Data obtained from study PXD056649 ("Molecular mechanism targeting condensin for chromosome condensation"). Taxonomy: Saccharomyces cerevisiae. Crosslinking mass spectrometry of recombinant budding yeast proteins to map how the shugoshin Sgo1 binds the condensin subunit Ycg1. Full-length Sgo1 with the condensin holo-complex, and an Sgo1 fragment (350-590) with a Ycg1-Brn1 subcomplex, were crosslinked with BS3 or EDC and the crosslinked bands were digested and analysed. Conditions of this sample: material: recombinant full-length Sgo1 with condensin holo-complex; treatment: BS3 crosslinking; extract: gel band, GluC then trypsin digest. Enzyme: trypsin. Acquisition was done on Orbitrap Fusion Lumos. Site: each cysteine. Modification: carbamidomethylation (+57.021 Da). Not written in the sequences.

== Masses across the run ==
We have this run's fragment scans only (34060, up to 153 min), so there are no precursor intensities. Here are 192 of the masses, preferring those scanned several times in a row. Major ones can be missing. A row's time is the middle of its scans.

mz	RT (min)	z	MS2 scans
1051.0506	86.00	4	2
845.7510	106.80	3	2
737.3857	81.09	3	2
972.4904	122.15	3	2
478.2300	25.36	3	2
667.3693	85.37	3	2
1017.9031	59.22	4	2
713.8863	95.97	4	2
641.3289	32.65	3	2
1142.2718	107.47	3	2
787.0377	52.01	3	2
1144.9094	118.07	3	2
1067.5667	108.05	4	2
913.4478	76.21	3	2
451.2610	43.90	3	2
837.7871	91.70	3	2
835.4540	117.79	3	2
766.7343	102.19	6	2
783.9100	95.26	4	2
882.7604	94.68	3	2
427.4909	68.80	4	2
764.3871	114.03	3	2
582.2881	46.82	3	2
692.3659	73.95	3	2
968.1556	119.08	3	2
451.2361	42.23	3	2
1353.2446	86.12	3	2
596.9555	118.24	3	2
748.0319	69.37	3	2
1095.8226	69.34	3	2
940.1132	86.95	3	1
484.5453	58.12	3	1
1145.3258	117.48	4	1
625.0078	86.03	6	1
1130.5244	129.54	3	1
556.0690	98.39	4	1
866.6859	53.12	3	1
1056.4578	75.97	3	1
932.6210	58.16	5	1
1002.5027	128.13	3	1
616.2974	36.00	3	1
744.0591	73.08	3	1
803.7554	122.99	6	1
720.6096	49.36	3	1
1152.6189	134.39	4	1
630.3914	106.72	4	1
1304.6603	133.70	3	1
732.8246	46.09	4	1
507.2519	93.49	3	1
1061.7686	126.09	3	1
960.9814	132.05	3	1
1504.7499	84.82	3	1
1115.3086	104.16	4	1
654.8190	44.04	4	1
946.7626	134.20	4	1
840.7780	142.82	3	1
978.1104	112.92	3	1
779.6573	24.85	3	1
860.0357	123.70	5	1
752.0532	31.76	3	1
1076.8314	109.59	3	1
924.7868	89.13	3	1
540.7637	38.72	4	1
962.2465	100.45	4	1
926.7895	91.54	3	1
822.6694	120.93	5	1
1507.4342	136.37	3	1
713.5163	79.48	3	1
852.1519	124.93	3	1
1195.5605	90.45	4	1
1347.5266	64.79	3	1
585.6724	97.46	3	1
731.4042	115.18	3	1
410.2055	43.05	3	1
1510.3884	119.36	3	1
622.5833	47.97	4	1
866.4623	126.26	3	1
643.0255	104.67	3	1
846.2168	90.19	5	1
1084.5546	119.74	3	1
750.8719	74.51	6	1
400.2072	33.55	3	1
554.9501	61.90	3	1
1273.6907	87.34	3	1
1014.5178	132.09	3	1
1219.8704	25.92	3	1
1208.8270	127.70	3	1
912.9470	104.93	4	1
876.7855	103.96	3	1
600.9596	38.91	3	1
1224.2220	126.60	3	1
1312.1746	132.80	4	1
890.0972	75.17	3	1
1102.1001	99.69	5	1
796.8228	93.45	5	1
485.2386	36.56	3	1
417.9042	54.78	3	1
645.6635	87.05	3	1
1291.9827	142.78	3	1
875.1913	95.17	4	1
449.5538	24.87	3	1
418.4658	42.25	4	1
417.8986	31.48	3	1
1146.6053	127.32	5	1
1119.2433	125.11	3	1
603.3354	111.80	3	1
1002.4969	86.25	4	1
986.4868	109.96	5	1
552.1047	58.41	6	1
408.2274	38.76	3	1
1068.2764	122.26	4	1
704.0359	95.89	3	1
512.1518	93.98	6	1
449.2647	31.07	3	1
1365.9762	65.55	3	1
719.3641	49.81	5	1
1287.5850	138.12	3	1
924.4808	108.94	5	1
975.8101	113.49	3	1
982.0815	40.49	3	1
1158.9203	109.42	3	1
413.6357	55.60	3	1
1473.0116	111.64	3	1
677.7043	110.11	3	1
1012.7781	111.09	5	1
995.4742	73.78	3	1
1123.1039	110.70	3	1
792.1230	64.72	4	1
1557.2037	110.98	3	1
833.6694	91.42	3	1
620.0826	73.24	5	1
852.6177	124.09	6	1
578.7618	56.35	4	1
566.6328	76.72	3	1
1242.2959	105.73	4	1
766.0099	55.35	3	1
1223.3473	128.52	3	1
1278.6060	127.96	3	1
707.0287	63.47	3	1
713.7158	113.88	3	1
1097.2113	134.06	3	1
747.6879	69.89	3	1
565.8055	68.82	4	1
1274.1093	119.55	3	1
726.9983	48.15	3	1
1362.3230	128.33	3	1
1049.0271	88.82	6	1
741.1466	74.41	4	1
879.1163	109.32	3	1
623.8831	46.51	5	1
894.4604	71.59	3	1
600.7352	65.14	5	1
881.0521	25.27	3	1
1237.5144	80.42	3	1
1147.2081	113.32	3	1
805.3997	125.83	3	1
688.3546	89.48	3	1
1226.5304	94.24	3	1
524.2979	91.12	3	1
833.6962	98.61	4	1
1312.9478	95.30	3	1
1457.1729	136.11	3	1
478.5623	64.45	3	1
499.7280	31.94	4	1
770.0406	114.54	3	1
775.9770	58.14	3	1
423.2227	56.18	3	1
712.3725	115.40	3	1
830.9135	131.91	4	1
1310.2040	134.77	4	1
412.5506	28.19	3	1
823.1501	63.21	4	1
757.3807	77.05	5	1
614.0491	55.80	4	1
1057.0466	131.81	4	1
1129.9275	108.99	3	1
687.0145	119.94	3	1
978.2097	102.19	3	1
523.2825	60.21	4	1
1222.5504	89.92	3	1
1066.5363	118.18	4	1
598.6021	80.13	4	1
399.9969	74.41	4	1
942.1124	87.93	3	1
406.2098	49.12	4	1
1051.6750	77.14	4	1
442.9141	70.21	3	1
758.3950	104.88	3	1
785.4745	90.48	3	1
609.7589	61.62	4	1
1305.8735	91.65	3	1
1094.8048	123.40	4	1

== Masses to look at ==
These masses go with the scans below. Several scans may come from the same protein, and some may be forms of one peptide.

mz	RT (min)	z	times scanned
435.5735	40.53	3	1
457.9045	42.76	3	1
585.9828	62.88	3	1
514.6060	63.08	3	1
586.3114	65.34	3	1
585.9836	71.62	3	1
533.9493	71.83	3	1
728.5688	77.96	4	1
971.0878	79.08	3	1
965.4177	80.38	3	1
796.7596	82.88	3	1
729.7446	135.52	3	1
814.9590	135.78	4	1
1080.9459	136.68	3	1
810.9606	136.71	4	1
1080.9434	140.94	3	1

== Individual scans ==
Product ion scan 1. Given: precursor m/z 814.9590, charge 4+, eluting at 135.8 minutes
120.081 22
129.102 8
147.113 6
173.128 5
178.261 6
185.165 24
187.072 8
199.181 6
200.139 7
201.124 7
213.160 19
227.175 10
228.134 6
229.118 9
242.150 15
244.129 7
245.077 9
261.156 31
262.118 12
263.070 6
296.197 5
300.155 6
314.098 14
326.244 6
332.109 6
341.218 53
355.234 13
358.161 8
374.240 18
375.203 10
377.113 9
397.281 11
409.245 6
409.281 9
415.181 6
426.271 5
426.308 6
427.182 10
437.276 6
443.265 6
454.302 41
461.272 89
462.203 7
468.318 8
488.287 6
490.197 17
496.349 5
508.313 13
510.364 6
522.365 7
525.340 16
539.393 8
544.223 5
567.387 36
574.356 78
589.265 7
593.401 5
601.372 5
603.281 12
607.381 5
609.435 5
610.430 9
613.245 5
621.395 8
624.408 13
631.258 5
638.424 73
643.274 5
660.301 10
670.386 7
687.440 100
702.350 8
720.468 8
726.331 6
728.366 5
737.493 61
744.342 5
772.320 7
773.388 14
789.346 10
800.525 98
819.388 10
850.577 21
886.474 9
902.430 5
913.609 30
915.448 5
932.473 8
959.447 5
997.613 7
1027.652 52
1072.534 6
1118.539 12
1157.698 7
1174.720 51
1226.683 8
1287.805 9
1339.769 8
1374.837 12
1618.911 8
Peak annotations:
y(1)	147.113
y(2)	261.156
y(3)	374.240
y(4)	461.272
y(5)	574.356
y(6)	687.440
y(7)	800.525
y(8)	913.609
y(9)	1027.652
y(10)	1174.720
y(11)	1287.805
y(12)	1374.837
y(14)	1618.911
b(2)	213.160
b(3)	341.218
b(4)	454.302
b(5)	567.387
b(6)	638.424
b(7)	737.493
b(8)	850.577
b(9)	997.613
b(11)	1226.683
b(12)	1339.769
y(1)-18	129.102
y(2)-17	244.129
y(4)-18	443.265
y(10)-17	1157.698
b(4)-17	437.276
b(6)-17	621.395
b(7)-17	720.468
a(2)	185.165
a(4)	426.308
a(5)	539.393
a(6)	610.430
internal SL-28	173.128
internal GE	187.072
internal LL-28	199.181
internal NI-28	200.139
internal SL	201.124
internal LL	227.175
internal NI	228.134
internal ID	229.118
internal LQ	242.150
internal DE	245.077
internal FN	262.118
internal M(+15.99)D	263.070
internal IGE	300.155
internal DES-18	314.098
internal DES	332.109
internal LQL	355.234
internal EID	358.161
internal LFN	375.203
internal M(+15.99)DN	377.113
internal LLAV	397.281
internal GEID	415.181
internal QLLA	426.271
internal LQLL	468.318
internal LFNL	488.287
internal IM(+15.99)DN	490.197
imm(F)	120.081
Best candidate: VLQLLAVIM(+15.99)DNIGEIDESLFNLLILSLNK
Reliability: high, 99%
From: Condensin complex subunit 3 (YCG1, Q06680)

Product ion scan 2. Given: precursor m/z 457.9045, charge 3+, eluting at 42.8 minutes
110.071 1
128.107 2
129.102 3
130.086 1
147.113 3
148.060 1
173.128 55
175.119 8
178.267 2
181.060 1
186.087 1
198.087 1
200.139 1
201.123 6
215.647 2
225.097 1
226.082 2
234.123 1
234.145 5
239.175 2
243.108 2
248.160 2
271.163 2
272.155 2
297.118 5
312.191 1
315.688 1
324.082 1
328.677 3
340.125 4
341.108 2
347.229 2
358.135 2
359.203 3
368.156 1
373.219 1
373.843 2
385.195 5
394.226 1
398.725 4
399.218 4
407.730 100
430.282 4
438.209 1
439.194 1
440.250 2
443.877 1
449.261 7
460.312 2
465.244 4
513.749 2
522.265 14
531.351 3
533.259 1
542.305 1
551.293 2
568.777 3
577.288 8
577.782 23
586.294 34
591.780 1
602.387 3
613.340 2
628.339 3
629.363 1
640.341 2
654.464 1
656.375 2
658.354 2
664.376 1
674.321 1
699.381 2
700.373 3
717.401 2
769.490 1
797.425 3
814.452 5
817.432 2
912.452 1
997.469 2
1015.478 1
Peak annotations:
y(1)	175.119
y(3)^2+	215.647
y(5)^2+	315.688
y(6)	717.401
y(6)^2+	359.203
y(7)	814.452
y(7)^2+	407.730
y(8)^2+	465.244
y(9)^2+	522.265
y(10)^2+	586.294
b(2)	201.123
y(4)-17	542.305
y(4)-18^2+	271.163
y(5)-17	613.340
y(6)-17	700.373
y(7)-17	797.425
y(7)-18^2+	398.725
y(7)-17^2+	399.218
y(8)-17	912.452
y(9)-17^2+	513.749
y(10)-18^2+	577.288
y(10)-17^2+	577.782
a(2)	173.128
internal QN	243.108
internal QND	358.135
internal PSAEVR	640.341
Best candidate: SIQNDPSAEVRR
Reliability: high, 99%
From: Condensin complex subunit 3 (YCG1, Q06680)

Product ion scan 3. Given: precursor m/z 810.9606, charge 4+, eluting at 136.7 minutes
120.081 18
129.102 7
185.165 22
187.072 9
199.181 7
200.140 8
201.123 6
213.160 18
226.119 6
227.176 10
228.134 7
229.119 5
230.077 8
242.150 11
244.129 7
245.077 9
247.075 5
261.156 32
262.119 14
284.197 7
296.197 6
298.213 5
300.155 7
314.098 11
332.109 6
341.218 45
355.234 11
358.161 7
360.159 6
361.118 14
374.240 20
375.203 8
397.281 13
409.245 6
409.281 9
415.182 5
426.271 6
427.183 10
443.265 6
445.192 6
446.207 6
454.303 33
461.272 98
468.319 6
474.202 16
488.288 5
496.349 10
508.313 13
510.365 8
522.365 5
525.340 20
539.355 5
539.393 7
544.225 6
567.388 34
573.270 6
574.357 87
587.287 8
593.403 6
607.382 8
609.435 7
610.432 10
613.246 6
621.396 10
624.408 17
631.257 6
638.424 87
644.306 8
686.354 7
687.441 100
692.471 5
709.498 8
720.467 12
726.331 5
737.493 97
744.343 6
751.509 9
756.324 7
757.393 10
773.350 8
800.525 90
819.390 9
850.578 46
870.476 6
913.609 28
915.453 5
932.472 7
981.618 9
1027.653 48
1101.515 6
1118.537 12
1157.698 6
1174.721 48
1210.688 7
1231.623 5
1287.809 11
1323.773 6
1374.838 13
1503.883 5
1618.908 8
Compared with scan 1, the neutral mass is about 15.99 Da lighter. Recurring here: that scan's y(6), y(7), y(8), y(9), y(10), y(11), y(12) and y(14). Shifted by that mass: scan 1's b(9) to 981.618, b(11) to 1210.688, b(12) to 1323.773.
Peak annotations:
y(2)	261.156
y(3)	374.240
y(4)	461.272
y(5)	574.357
y(6)	687.441
y(7)	800.525
y(8)	913.609
y(9)	1027.653
y(10)	1174.721
y(11)	1287.809
y(12)	1374.838
y(13)	1503.883
y(14)	1618.908
b(2)	213.160
b(3)	341.218
b(4)	454.303
b(5)	567.388
b(6)	638.424
b(7)	737.493
b(8)	850.578
b(9)	981.618
b(11)	1210.688
b(12)	1323.773
y(1)-18	129.102
y(2)-17	244.129
y(4)-18	443.265
y(10)-17	1157.698
b(6)-17	621.396
b(7)-17	720.467
a(2)	185.165
a(5)	539.393
a(6)	610.432
a(7)	709.498
internal GE	187.072
internal LL-28	199.181
internal NI-28	200.140
internal SL	201.123
internal LL	227.176
internal NI	228.134
internal ID	229.119
internal DN	230.077
internal LQ	242.150
internal DE	245.077
internal MD	247.075
internal FN	262.119
internal LAV	284.197
internal LLA	298.213
internal IGE	300.155
internal DES-18	314.098
internal DES	332.109
internal LQL	355.234
internal EID	358.161
internal IMD	360.159
internal MDN	361.118
internal LFN	375.203
internal LLAV	397.281
internal GEID	415.182
internal QLLA	426.271
internal IDES	445.192
internal LQLL	468.319
internal IMDN	474.202
internal LFNL	488.288
imm(F)	120.081
Best candidate: VLQLLAVIMDNIGEIDESLFNLLILSLNK
Reliability: high, 99%
From: Condensin complex subunit 3 (YCG1, Q06680)

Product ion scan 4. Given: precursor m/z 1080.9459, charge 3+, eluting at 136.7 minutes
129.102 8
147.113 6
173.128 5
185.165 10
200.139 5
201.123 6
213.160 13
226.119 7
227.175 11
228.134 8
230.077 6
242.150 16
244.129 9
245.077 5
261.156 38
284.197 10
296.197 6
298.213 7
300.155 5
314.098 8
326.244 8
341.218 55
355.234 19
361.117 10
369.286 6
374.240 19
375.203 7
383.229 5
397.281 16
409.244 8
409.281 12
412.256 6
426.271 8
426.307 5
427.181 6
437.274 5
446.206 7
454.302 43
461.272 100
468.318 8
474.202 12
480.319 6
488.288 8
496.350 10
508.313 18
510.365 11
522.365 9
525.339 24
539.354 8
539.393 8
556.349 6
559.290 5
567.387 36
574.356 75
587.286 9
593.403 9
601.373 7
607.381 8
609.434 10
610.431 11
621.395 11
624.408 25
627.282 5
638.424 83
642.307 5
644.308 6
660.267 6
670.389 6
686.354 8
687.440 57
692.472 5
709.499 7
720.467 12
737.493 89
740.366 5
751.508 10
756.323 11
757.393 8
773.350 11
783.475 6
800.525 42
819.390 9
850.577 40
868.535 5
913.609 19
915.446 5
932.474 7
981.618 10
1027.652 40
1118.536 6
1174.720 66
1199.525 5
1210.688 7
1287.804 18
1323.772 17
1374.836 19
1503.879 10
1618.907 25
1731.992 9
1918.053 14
The same neutral mass as scan 3, in a different charge state and at about the same time. Recurring here: that scan's y(7), y(8), y(9), y(10), y(11), y(12), y(13) and y(14).
Peak annotations:
y(1)	147.113
y(2)	261.156
y(3)	374.240
y(4)	461.272
y(5)	574.356
y(6)	687.440
y(7)	800.525
y(8)	913.609
y(9)	1027.652
y(10)	1174.720
y(11)	1287.804
y(12)	1374.836
y(13)	1503.879
y(14)	1618.907
y(15)	1731.992
y(17)	1918.053
b(2)	213.160
b(3)	341.218
b(4)	454.302
b(5)	567.387
b(6)	638.424
b(7)	737.493
b(8)	850.577
b(9)	981.618
b(11)	1210.688
b(12)	1323.772
y(1)-18	129.102
y(2)-17	244.129
y(5)-18	556.349
b(4)-17	437.274
b(6)-17	621.395
b(7)-17	720.467
a(2)	185.165
a(4)	426.307
a(5)	539.393
a(6)	610.431
a(7)	709.499
internal SL-28	173.128
internal NI-28	200.139
internal SL	201.123
internal LL	227.175
internal NI	228.134
internal DN	230.077
internal LQ	242.150
internal DE	245.077
internal LAV	284.197
internal LLA	298.213
internal IGE	300.155
internal LQL	355.234
internal MDN	361.117
internal LFN	375.203
internal LLAV	397.281
internal QLLA	426.271
internal LQLL	468.318
internal IMDN	474.202
internal LFNL	488.288
Best candidate: VLQLLAVIMDNIGEIDESLFNLLILSLNK
Reliability: high, 99%
From: Condensin complex subunit 3 (YCG1, Q06680)

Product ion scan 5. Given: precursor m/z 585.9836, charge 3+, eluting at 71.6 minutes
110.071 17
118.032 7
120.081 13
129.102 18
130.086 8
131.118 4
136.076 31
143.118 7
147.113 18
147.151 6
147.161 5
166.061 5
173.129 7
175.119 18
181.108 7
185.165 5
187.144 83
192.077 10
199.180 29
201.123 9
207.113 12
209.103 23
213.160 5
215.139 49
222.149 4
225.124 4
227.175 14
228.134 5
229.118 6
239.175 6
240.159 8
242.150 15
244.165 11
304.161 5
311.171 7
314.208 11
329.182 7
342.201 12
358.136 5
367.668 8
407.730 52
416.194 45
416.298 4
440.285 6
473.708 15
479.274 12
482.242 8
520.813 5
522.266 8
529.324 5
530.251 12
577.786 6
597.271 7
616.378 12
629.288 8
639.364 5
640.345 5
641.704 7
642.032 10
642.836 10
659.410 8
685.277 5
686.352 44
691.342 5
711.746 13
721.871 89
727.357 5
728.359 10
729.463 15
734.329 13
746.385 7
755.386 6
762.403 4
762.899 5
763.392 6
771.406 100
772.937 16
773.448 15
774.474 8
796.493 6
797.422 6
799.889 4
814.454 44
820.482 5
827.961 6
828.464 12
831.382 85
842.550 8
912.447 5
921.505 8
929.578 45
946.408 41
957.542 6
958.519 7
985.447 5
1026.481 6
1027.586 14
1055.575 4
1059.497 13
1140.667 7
Against scan 2, the neutral mass is about 384.24 Da heavier. The peaks in common include that scan's y(1), y(7), y(7)^2+ and y(9)^2+.
Peak annotations:
y(1)	175.119
y(7)	814.454
y(7)^2+	407.730
y(9)^2+	522.266
y(11)^2+	642.836
y(12)^2+	686.352
y(13)^2+	721.871
y(14)^2+	771.406
b(2)	215.139
b(3)	314.208
y(7)-17	797.422
y(8)-17	912.447
y(10)-17^2+	577.786
y(14)-18^2+	762.403
y(14)-17^2+	762.899
a(2)	187.144
internal SIQ-18	311.171
internal SIQ	329.182
internal QND	358.136
internal PSAEVR	640.345
Best candidate: TLVASIQNDPSAEVRR
Reliability: high, 99%
From: Condensin complex subunit 3 (YCG1, Q06680)

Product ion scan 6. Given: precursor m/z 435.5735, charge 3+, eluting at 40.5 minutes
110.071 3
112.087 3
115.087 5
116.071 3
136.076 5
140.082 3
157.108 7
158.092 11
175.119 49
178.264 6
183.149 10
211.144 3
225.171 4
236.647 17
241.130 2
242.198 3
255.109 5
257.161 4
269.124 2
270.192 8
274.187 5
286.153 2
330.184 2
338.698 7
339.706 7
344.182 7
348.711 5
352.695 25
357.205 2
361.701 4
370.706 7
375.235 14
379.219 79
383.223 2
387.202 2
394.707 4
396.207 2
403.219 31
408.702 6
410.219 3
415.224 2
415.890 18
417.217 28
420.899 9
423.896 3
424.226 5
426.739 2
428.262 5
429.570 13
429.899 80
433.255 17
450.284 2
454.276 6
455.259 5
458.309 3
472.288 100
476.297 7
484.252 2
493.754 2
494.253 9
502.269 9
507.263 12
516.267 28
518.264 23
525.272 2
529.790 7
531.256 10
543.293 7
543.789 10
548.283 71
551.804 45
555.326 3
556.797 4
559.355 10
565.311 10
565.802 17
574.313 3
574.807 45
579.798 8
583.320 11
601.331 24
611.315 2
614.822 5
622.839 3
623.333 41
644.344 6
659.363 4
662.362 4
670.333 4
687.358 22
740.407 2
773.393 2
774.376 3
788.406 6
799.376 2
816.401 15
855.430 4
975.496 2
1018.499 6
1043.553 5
Peak annotations:
y(1)	175.119
y(2)	274.187
y(3)	375.235
y(4)	472.288
y(4)^2+	236.647
y(5)	601.331
y(6)^2+	379.219
y(8)^2+	518.264
y(9)^2+	574.807
b(2)	270.192
b(3)	433.255
b(4)	548.283
b(5)^2+	352.695
b(6)^2+	417.217
b(8)^2+	516.267
b(9)^2+	565.802
y(1)-18	157.108
y(1)-17	158.092
y(2)-17	257.161
y(4)-18	454.276
y(4)-17	455.259
y(5)-18	583.320
y(6)-17	740.407
y(6)-17^2+	370.706
y(7)-17	855.430
y(8)-17	1018.499
b(4)-17	531.256
b(5)-17	687.358
b(5)-17^2+	344.182
b(6)-17	816.401
b(6)-17^2+	408.702
b(8)-18^2+	507.263
b(9)-18^2+	556.797
a(2)	242.198
parent-18^3+	429.570
parent-17^3+	429.899
internal RE	286.153
internal REPT	484.252
imm(R-17)	112.087
imm(Y)	136.076
Best candidate: RIYDREPTVR
Reliability: high, 99%
From: Condensin complex subunit 3 (YCG1, Q06680)

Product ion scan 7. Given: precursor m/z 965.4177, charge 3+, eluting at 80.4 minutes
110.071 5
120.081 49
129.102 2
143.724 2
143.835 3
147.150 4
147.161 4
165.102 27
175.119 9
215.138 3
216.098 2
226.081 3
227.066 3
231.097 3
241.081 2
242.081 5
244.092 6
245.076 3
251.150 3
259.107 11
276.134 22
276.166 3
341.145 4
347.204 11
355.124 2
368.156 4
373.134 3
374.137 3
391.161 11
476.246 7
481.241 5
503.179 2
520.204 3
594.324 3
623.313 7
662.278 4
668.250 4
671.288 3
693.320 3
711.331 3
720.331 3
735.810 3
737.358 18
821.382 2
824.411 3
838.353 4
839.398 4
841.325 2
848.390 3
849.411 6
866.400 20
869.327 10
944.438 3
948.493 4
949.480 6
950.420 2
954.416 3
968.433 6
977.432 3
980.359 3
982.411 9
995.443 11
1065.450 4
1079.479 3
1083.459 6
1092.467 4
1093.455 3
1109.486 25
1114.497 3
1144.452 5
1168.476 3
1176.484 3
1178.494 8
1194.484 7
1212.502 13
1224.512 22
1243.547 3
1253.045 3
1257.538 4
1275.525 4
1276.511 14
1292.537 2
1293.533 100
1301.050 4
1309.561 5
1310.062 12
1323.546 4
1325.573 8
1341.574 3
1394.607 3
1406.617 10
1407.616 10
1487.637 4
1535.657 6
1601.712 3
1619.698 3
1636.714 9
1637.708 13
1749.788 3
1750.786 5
Peak annotations: nothing assigned
Best candidate: no peptide assigned

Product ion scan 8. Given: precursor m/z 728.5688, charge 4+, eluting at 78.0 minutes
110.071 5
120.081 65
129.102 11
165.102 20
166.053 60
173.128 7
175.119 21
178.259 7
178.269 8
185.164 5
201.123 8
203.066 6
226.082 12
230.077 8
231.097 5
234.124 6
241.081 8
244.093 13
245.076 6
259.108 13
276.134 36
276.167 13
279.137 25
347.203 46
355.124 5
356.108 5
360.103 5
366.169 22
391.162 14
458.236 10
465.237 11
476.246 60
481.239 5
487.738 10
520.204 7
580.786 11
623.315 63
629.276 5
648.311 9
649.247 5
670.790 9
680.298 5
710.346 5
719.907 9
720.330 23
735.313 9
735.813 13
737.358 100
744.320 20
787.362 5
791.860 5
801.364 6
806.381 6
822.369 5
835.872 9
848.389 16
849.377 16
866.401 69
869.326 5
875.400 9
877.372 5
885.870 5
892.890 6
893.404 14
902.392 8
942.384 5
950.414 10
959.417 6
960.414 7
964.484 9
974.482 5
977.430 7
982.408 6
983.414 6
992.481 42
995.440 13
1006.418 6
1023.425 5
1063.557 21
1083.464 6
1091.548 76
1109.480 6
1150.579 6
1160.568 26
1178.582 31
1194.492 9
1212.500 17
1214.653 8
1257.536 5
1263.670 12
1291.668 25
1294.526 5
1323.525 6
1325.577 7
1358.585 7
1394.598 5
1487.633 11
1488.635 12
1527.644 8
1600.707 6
Peak annotations:
y(1)	175.119
y(2)	276.167
y(3)	347.203
y(4)	476.246
y(5)	623.315
y(6)	737.358
y(7)	866.401
y(8)	995.440
y(9)	1109.480
b(2)	276.134
b(3)	391.162
b(4)	520.204
b(5)	649.247
b(10)	1257.536
b(10)^2+	629.276
b(11)	1358.585
b(12)	1487.633
b(12)^2+	744.320
b(13)	1600.707
b(17)^2+	1023.425
y(3)-18^2+	165.102
y(4)-18	458.236
y(6)-17	720.330
y(7)-18	848.389
y(7)-17	849.377
y(8)-18	977.430
y(11)-17	1294.526
y(15)-18^2+	875.400
b(2)-17	259.108
b(11)-18^2+	670.790
b(12)-18^2+	735.313
b(13)-18^2+	791.860
b(15)-18^2+	892.890
internal LS-28	173.128
internal LS	201.123
internal SD	203.066
internal DN	230.077
internal TE	231.097
internal QD	244.093
internal DE	245.076
internal TEHL	481.239
imm(H)	110.071
imm(F)	120.081
b(12)-18^2+ 13C	735.813
b(12) 13C	1488.635
Best candidate: FQDEEQTEHLTELSDNEENFEATR
Reliability: high, 99%
From: Condensin complex subunit 3 (YCG1, Q06680)

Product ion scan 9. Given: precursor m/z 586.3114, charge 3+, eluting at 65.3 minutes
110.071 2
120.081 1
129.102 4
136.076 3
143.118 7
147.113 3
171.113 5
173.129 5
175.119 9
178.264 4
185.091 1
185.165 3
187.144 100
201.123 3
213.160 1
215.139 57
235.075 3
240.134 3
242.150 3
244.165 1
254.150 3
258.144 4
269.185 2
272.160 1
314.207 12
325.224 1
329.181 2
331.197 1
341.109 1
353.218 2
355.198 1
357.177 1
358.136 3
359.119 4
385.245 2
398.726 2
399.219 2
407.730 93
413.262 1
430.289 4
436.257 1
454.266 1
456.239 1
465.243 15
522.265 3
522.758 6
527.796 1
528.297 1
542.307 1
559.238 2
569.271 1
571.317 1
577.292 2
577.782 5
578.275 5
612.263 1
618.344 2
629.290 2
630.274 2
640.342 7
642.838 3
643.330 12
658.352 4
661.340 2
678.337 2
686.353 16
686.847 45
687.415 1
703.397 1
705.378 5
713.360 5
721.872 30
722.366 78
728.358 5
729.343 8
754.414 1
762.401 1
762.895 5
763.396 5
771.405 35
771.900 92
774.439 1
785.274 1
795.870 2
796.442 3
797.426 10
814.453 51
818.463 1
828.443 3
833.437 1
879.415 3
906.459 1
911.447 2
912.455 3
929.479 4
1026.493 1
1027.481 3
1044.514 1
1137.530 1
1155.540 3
Relative to scan 5, this peptide measures about 0.98 Da heavier. Recurring here: scan 5's b(2), b(3), y(1), y(7) and y(7)^2+. Moved by the same mass, divided by the ion's charge: that scan's y(9)^2+ to 522.758, y(11)^2+ to 643.330, y(12)^2+ to 686.847, y(13)^2+ to 722.366, y(14)^2+ to 771.900.
Peak annotations:
y(1)	175.119
y(3)	430.289
y(7)	814.453
y(7)^2+	407.730
y(8)	929.479
y(8)^2+	465.243
y(9)	1044.514
y(9)^2+	522.758
y(11)^2+	643.330
y(12)^2+	686.847
y(13)^2+	722.366
y(14)^2+	771.900
b(2)	215.139
b(3)	314.207
b(4)	385.245
b(8)	828.443
y(3)-17	413.262
y(4)-17	542.307
y(7)-18	796.442
y(7)-17	797.426
y(7)-18^2+	398.726
y(7)-17^2+	399.219
y(8)-17	912.455
y(8)-18^2+	456.239
y(9)-18	1026.493
y(9)-17	1027.481
y(10)-17	1155.540
y(10)-18^2+	577.782
y(10)-17^2+	578.275
y(12)-17^2+	678.337
y(13)-18^2+	713.360
y(14)-18^2+	762.895
b(5)-18	454.266
a(2)	187.144
internal VA-28	143.118
internal VA	171.113
internal SI-28	173.129
internal PS	185.091
internal LV-28	185.165
internal SI	201.123
internal LV	213.160
internal VAS-18	240.134
internal IQ	242.150
internal ASI-18	254.150
internal VAS	258.144
internal ASI	272.160
internal SIQ	329.181
internal IQN(+0.98)	357.177
internal QN(+0.98)D	359.119
internal PSAEVR	640.342
y(14)-18^2+ 13C	763.396
Best candidate: TLVASIQN(+0.98)DPSAEVRR
Reliability: high, 98%
From: Condensin complex subunit 3 (YCG1, Q06680)

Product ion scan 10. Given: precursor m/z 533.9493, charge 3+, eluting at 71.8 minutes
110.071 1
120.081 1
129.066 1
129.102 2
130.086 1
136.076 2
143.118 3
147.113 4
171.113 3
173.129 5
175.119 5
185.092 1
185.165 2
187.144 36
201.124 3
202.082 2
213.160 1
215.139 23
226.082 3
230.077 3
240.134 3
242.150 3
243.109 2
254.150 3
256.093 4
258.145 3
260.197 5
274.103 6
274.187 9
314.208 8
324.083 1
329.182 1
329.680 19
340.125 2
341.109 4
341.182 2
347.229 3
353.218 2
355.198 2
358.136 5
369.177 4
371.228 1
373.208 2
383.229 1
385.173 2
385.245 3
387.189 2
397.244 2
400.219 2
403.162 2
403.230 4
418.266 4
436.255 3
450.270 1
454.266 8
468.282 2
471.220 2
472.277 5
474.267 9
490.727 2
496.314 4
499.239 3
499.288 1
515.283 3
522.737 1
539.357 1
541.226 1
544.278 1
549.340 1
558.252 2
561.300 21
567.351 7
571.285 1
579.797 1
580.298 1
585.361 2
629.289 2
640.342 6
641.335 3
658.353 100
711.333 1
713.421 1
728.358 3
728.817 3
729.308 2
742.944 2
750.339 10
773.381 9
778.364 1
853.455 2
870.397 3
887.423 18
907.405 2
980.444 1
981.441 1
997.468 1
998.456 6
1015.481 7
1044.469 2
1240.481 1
Against scan 5, this peptide measures about 156.10 Da lighter. Shared peaks include that scan's b(2), b(3) and y(1). Shifted by that mass, divided by the ion's charge: that scan's y(7) to 658.353 (y(6) here), y(7)^2+ to 329.680 (y(6)^2+ here).
Peak annotations:
y(1)	175.119
y(2)	274.187
y(3)	403.230
y(4)	474.267
y(5)	561.300
y(6)	658.353
y(6)^2+	329.680
y(7)	773.381
y(7)^2+	387.189
y(8)	887.423
y(9)	1015.481
b(2)	215.139
b(3)	314.208
b(4)	385.245
b(5)	472.277
b(6)	585.361
b(7)	713.421
y(5)-17	544.278
y(6)-18	640.342
y(8)-17	870.397
y(9)-18	997.468
y(9)-17	998.456
y(9)-18^2+	499.239
b(5)-18	454.266
b(6)-18	567.351
a(2)	187.144
internal VA-28	143.118
internal VA	171.113
internal SI-28	173.129
internal PS	185.092
internal LV-28	185.165
internal SI	201.124
internal ND-28	202.082
internal LV	213.160
internal ND	230.077
internal VAS-18	240.134
internal IQ	242.150
internal QN	243.109
internal VAS	258.145
internal SIQ	329.182
internal QND	358.136
internal LVAS	371.228
internal PSAE	385.173
internal ASIQ	400.219
internal IQND	471.220
Best candidate: TLVASIQNDPSAEVR
Reliability: high, 99%
From: Condensin complex subunit 3 (YCG1, Q06680)

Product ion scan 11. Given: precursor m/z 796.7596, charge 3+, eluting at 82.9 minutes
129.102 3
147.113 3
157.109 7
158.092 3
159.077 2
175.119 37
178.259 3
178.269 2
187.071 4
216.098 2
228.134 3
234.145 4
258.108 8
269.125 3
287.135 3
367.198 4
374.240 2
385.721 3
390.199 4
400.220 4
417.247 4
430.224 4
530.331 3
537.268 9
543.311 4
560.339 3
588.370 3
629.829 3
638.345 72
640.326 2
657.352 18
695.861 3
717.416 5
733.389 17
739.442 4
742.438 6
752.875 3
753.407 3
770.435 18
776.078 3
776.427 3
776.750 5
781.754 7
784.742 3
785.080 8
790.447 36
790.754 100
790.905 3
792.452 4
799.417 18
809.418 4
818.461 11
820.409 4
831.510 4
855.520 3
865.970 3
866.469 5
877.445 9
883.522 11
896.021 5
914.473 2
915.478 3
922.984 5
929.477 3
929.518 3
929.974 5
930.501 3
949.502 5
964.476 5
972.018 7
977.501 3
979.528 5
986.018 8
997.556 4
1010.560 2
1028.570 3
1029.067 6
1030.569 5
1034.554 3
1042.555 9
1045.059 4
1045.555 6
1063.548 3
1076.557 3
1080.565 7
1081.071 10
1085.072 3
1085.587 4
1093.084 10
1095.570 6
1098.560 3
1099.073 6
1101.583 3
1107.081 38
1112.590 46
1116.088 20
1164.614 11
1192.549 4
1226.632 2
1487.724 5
Peak annotations:
y(1)	175.119
y(3)	417.247
y(4)	530.331
y(6)	790.447
y(10)^2+	638.345
y(11)^2+	695.861
y(12)^2+	752.875
y(13)^2+	809.418
y(14)^2+	865.970
y(15)^2+	922.984
y(16)^2+	979.528
y(17)^2+	1045.059
y(18)^2+	1080.565
y(19)^2+	1116.088
b(4)	430.224
b(5)	543.311
b(6)	657.352
b(7)	770.435
b(7)^2+	385.721
b(8)	883.522
b(9)	997.556
b(10)	1112.590
b(11)	1226.632
b(14)^2+	799.417
b(16)^2+	929.477
b(17)^2+	986.018
b(18)^2+	1042.555
b(19)^2+	1107.081
y(1)-18	157.109
y(1)-17	158.092
y(2)-17	287.135
y(3)-17	400.220
y(7)-17	929.518
y(8)-17	1030.569
y(10)-17^2+	629.829
y(12)-17	1487.724
y(15)-17^2+	914.473
b(6)-17	640.326
b(7)-17	753.407
b(10)-17	1095.570
b(14)-17^2+	790.905
b(17)-17^2+	977.501
b(19)-17^2+	1098.560
a(7)	742.438
a(8)	855.520
parent-17^3+	790.754
internal NT	216.098
internal LN	228.134
y(14)^2+ 13C	866.469
b(16)^2+ 13C	929.974
y(17)^2+ 13C	1045.555
y(18)^2+ 13C	1081.071
Best candidate: RAAMLNLINDNNTRPYILER as its M+1 isotope
Reliability: high, 99%
From: Condensin complex subunit 3 (YCG1, Q06680)

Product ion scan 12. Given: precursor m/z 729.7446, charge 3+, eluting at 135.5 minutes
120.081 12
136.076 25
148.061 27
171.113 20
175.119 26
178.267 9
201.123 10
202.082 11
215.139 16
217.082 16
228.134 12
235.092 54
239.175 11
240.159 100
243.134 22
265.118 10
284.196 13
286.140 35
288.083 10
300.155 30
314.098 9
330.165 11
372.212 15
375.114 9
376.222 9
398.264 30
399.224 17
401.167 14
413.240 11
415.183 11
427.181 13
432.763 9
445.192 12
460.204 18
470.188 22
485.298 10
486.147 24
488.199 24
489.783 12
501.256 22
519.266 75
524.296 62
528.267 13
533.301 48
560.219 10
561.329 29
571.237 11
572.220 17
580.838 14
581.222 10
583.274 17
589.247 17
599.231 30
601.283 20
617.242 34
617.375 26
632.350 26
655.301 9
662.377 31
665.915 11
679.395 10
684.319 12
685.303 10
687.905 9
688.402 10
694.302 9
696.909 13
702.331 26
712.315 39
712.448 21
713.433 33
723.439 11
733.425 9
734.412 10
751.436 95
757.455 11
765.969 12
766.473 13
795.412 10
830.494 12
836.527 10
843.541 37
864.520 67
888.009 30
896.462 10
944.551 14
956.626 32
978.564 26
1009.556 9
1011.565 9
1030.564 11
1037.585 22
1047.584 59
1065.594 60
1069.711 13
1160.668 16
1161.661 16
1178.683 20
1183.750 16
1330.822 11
Peak annotations:
y(1)	175.119
y(5)	617.375
y(7)	843.541
y(8)	956.626
y(9)	1069.711
y(10)	1183.750
y(11)	1330.822
y(11)^2+	665.915
y(13)^2+	765.969
y(14)^2+	830.494
y(15)^2+	888.009
y(16)^2+	944.551
y(18)^2+	1037.585
b(2)	171.113
b(3)	300.155
b(4)	413.240
b(5)	528.267
y(6)-18	712.448
y(6)-17	713.433
y(13)-17^2+	757.455
imm(F)	120.081
y(13)^2+ 13C	766.473
Best candidate: IGEIDESLFNLLILSLNKR
Reliability: fairly high, 90%
From: Condensin complex subunit 3 (YCG1, Q06680)

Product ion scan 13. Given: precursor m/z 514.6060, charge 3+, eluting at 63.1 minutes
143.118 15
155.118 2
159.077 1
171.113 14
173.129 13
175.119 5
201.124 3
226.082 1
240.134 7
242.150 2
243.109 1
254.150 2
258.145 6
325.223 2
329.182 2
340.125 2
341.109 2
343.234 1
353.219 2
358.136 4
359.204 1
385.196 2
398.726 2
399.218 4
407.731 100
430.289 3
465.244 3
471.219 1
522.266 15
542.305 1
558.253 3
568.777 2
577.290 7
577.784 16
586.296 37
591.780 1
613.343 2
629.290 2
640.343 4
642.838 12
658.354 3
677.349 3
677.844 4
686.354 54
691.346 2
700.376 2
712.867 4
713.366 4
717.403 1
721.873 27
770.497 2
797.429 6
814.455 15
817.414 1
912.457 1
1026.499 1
Against scan 2, the neutral mass is about 170.10 Da heavier. Recurring here: that scan's y(1), y(6), y(6)^2+, y(7), y(7)^2+, y(8)^2+, y(9)^2+ and y(10)^2+.
Peak annotations:
y(1)	175.119
y(3)	430.289
y(6)	717.403
y(6)^2+	359.204
y(7)	814.455
y(7)^2+	407.731
y(8)^2+	465.244
y(9)^2+	522.266
y(10)^2+	586.296
y(11)^2+	642.838
y(12)^2+	686.354
y(13)^2+	721.873
b(2)	171.113
b(3)	258.145
y(4)-17	542.305
y(5)-17	613.343
y(6)-17	700.376
y(7)-17	797.429
y(7)-18^2+	398.726
y(7)-17^2+	399.218
y(9)-17	1026.499
y(10)-18^2+	577.290
y(10)-17^2+	577.784
y(12)-18^2+	677.349
y(12)-17^2+	677.844
y(13)-18^2+	712.867
y(13)-17^2+	713.366
b(3)-18	240.134
b(4)-18	353.219
a(2)	143.118
internal AS	159.077
internal SI-28	173.129
internal SI	201.124
internal IQ	242.150
internal QN	243.109
internal SIQ	329.182
internal QND	358.136
internal IQND	471.219
internal PSAEVR	640.343
Best candidate: VASIQNDPSAEVRR
Reliability: high, 99%
From: Condensin complex subunit 3 (YCG1, Q06680)

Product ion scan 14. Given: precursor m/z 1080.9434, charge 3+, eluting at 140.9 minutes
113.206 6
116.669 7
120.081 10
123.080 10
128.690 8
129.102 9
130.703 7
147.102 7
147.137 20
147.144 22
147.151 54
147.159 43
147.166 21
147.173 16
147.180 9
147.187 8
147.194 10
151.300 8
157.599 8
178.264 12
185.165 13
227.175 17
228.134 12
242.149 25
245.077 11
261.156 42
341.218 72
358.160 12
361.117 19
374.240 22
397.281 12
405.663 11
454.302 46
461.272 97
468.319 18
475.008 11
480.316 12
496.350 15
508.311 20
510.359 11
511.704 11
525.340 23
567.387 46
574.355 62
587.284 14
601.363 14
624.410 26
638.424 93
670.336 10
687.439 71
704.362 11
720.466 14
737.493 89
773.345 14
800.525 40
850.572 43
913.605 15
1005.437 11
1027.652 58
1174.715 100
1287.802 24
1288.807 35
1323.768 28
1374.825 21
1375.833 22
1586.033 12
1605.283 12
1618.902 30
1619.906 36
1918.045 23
Same neutral mass as scan 3, at another charge, but 4 min later. Recurring here: that scan's y(6), y(7), y(8), y(9), y(10), y(11), y(12) and y(14).
Peak annotations:
y(2)	261.156
y(3)	374.240
y(4)	461.272
y(5)	574.355
y(6)	687.439
y(7)	800.525
y(8)	913.605
y(9)	1027.652
y(10)	1174.715
y(11)	1287.802
y(12)	1374.825
y(14)	1618.902
y(17)	1918.045
b(3)	341.218
b(4)	454.302
b(5)	567.387
b(6)	638.424
b(7)	737.493
b(8)	850.572
b(12)	1323.768
y(1)-18	129.102
b(7)-17	720.466
a(2)	185.165
internal LL	227.175
internal NI	228.134
internal LQ	242.149
internal DE	245.077
internal EID	358.160
internal MDN	361.117
internal LLAV	397.281
internal LQLL	468.319
imm(F)	120.081
y(11) 13C	1288.807
y(12) 13C	1375.833
y(14) 13C	1619.906
Best candidate: VLQLLAVIMDNIGEIDESLFNLLILSLNK
Reliability: high, 99%
From: Condensin complex subunit 3 (YCG1, Q06680)

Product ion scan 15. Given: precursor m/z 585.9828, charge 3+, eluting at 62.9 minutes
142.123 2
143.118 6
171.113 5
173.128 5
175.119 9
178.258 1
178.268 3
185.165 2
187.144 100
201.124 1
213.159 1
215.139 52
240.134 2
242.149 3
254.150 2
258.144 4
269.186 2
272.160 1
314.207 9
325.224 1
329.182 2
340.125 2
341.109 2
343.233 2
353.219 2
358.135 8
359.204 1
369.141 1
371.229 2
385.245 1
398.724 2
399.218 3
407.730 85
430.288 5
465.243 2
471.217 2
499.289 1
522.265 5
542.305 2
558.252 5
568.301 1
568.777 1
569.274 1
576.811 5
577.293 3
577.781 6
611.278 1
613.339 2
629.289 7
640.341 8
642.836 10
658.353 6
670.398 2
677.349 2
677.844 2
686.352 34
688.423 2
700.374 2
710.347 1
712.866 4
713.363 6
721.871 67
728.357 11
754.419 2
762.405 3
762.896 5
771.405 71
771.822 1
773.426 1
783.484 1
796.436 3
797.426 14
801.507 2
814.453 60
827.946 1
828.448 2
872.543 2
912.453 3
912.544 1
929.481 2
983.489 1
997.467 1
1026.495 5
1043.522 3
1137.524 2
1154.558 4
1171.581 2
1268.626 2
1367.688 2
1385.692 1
The same precursor as scan 5, but 9 min earlier. The peaks in common include that scan's y(1), y(7), y(7)^2+, y(9)^2+, y(11)^2+, y(12)^2+, y(13)^2+ and y(14)^2+.
Peak annotations:
y(1)	175.119
y(3)	430.288
y(6)^2+	359.204
y(7)	814.453
y(7)^2+	407.730
y(8)	929.481
y(8)^2+	465.243
y(9)	1043.522
y(9)^2+	522.265
y(10)	1171.581
y(11)^2+	642.836
y(12)^2+	686.352
y(13)^2+	721.871
y(14)^2+	771.405
y(15)^2+	827.946
b(2)	215.139
b(3)	314.207
b(4)	385.245
y(4)-17	542.305
y(5)-17	613.339
y(6)-17	700.374
y(7)-18	796.436
y(7)-17	797.426
y(7)-18^2+	398.724
y(7)-17^2+	399.218
y(8)-17	912.453
y(9)-17	1026.495
y(10)-17	1154.558
y(10)-18^2+	577.293
y(10)-17^2+	577.781
y(12)-18^2+	677.349
y(12)-17^2+	677.844
y(13)-18^2+	712.866
y(13)-17^2+	713.363
y(14)-18^2+	762.405
y(14)-17^2+	762.896
a(2)	187.144
internal VA-28	143.118
internal VA	171.113
internal SI-28	173.128
internal LV-28	185.165
internal SI	201.124
internal LV	213.159
internal VAS-18	240.134
internal IQ	242.149
internal ASI-18	254.150
internal VAS	258.144
internal ASI	272.160
internal SIQ	329.182
internal QND	358.135
internal LVAS	371.229
internal IQND	471.217
internal PSAEVR	640.341
y(15)^2+ 13C	828.448
Best candidate: TLVASIQNDPSAEVRR
Reliability: high, 99%
From: Condensin complex subunit 3 (YCG1, Q06680)

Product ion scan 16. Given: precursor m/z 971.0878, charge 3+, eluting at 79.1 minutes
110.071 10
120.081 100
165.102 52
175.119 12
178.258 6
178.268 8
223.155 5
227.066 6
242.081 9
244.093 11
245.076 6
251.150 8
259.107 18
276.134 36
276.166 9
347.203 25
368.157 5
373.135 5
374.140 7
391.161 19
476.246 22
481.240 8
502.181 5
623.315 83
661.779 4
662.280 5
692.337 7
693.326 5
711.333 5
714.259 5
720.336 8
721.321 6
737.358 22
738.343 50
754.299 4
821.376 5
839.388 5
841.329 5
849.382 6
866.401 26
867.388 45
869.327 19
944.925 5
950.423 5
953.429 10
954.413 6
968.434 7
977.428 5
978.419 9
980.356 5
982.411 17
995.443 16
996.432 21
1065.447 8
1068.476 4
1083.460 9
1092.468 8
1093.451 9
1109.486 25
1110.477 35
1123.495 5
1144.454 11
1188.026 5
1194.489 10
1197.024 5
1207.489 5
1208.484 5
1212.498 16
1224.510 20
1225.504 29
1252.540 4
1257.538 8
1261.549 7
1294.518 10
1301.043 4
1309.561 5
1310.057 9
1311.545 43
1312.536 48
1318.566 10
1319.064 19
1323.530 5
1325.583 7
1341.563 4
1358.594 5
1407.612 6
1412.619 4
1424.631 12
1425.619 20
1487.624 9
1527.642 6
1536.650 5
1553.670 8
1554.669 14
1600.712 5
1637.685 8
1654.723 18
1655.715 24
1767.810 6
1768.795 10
Same neutral mass as scan 8, at another charge. Shared peaks include that scan's y(2), y(3), y(4), y(5), y(6), y(7), y(8) and y(9).
Peak annotations:
y(1)	175.119
y(2)	276.166
y(3)	347.203
y(4)	476.246
y(5)	623.315
y(6)	737.358
y(7)	866.401
y(8)	995.443
y(9)	1109.486
y(10)	1224.510
y(11)	1311.545
y(12)	1424.631
y(13)	1553.670
y(14)	1654.723
y(15)	1767.810
b(2)	276.134
b(3)	391.161
b(9)	1144.454
b(10)	1257.538
b(11)	1358.594
b(12)	1487.624
b(13)	1600.712
y(3)-18^2+	165.102
y(6)-17	720.336
y(7)-17	849.382
y(8)-18	977.428
y(8)-17	978.419
y(9)-17	1092.468
y(10)-17	1207.489
y(11)-17	1294.518
y(12)-17	1407.612
y(13)-17	1536.650
y(14)-17	1637.685
y(19)-17^2+	1123.495
y(20)-17^2+	1188.026
y(21)-17^2+	1252.540
b(2)-17	259.107
b(11)-17	1341.563
internal HL-28	223.155
internal DE-18	227.066
internal QD	244.093
internal DE	245.076
internal HL	251.150
internal TEH	368.157
internal QDE	373.135
internal TEHL	481.240
internal QDEE	502.181
imm(H)	110.071
imm(F)	120.081
y(10)-17 13C	1208.484
y(10) 13C	1225.504
y(13) 13C	1554.669
y(14) 13C	1655.715
Best candidate: FQDEEQTEHLTELSDNEENFEATR
Reliability: high, 99%
From: Condensin complex subunit 3 (YCG1, Q06680)

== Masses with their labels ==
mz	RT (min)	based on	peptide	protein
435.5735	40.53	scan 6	RIYDREPTVR	YCG1
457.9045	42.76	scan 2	SIQNDPSAEVRR	YCG1
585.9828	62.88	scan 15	TLVASIQNDPSAEVRR	YCG1
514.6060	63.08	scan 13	VASIQNDPSAEVRR	YCG1
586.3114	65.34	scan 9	TLVASIQN(+0.98)DPSAEVRR	YCG1
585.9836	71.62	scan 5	TLVASIQNDPSAEVRR	YCG1
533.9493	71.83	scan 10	TLVASIQNDPSAEVR	YCG1
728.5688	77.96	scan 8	FQDEEQTEHLTELSDNEENFEATR	YCG1
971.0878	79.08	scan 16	FQDEEQTEHLTELSDNEENFEATR	YCG1
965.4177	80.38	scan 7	unassigned	-
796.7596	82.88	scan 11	RAAMLNLINDNNTRPYILER as its M+1 isotope	YCG1
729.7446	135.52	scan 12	IGEIDESLFNLLILSLNKR	YCG1
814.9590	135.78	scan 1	VLQLLAVIM(+15.99)DNIGEIDESLFNLLILSLNK	YCG1
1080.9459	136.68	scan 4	VLQLLAVIMDNIGEIDESLFNLLILSLNK	YCG1
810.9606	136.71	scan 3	VLQLLAVIMDNIGEIDESLFNLLILSLNK	YCG1
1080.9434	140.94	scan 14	VLQLLAVIMDNIGEIDESLFNLLILSLNK	YCG1

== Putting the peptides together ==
- Scans 1, 2, 3, 4, 5, 6, 8, 9, 10, 11, 12, 13, 14, 15 and 16: 9 peptides of Condensin complex subunit 3 (YCG1, Q06680). These scans cover residues 137-175 and 185-243 of its 1035 residues.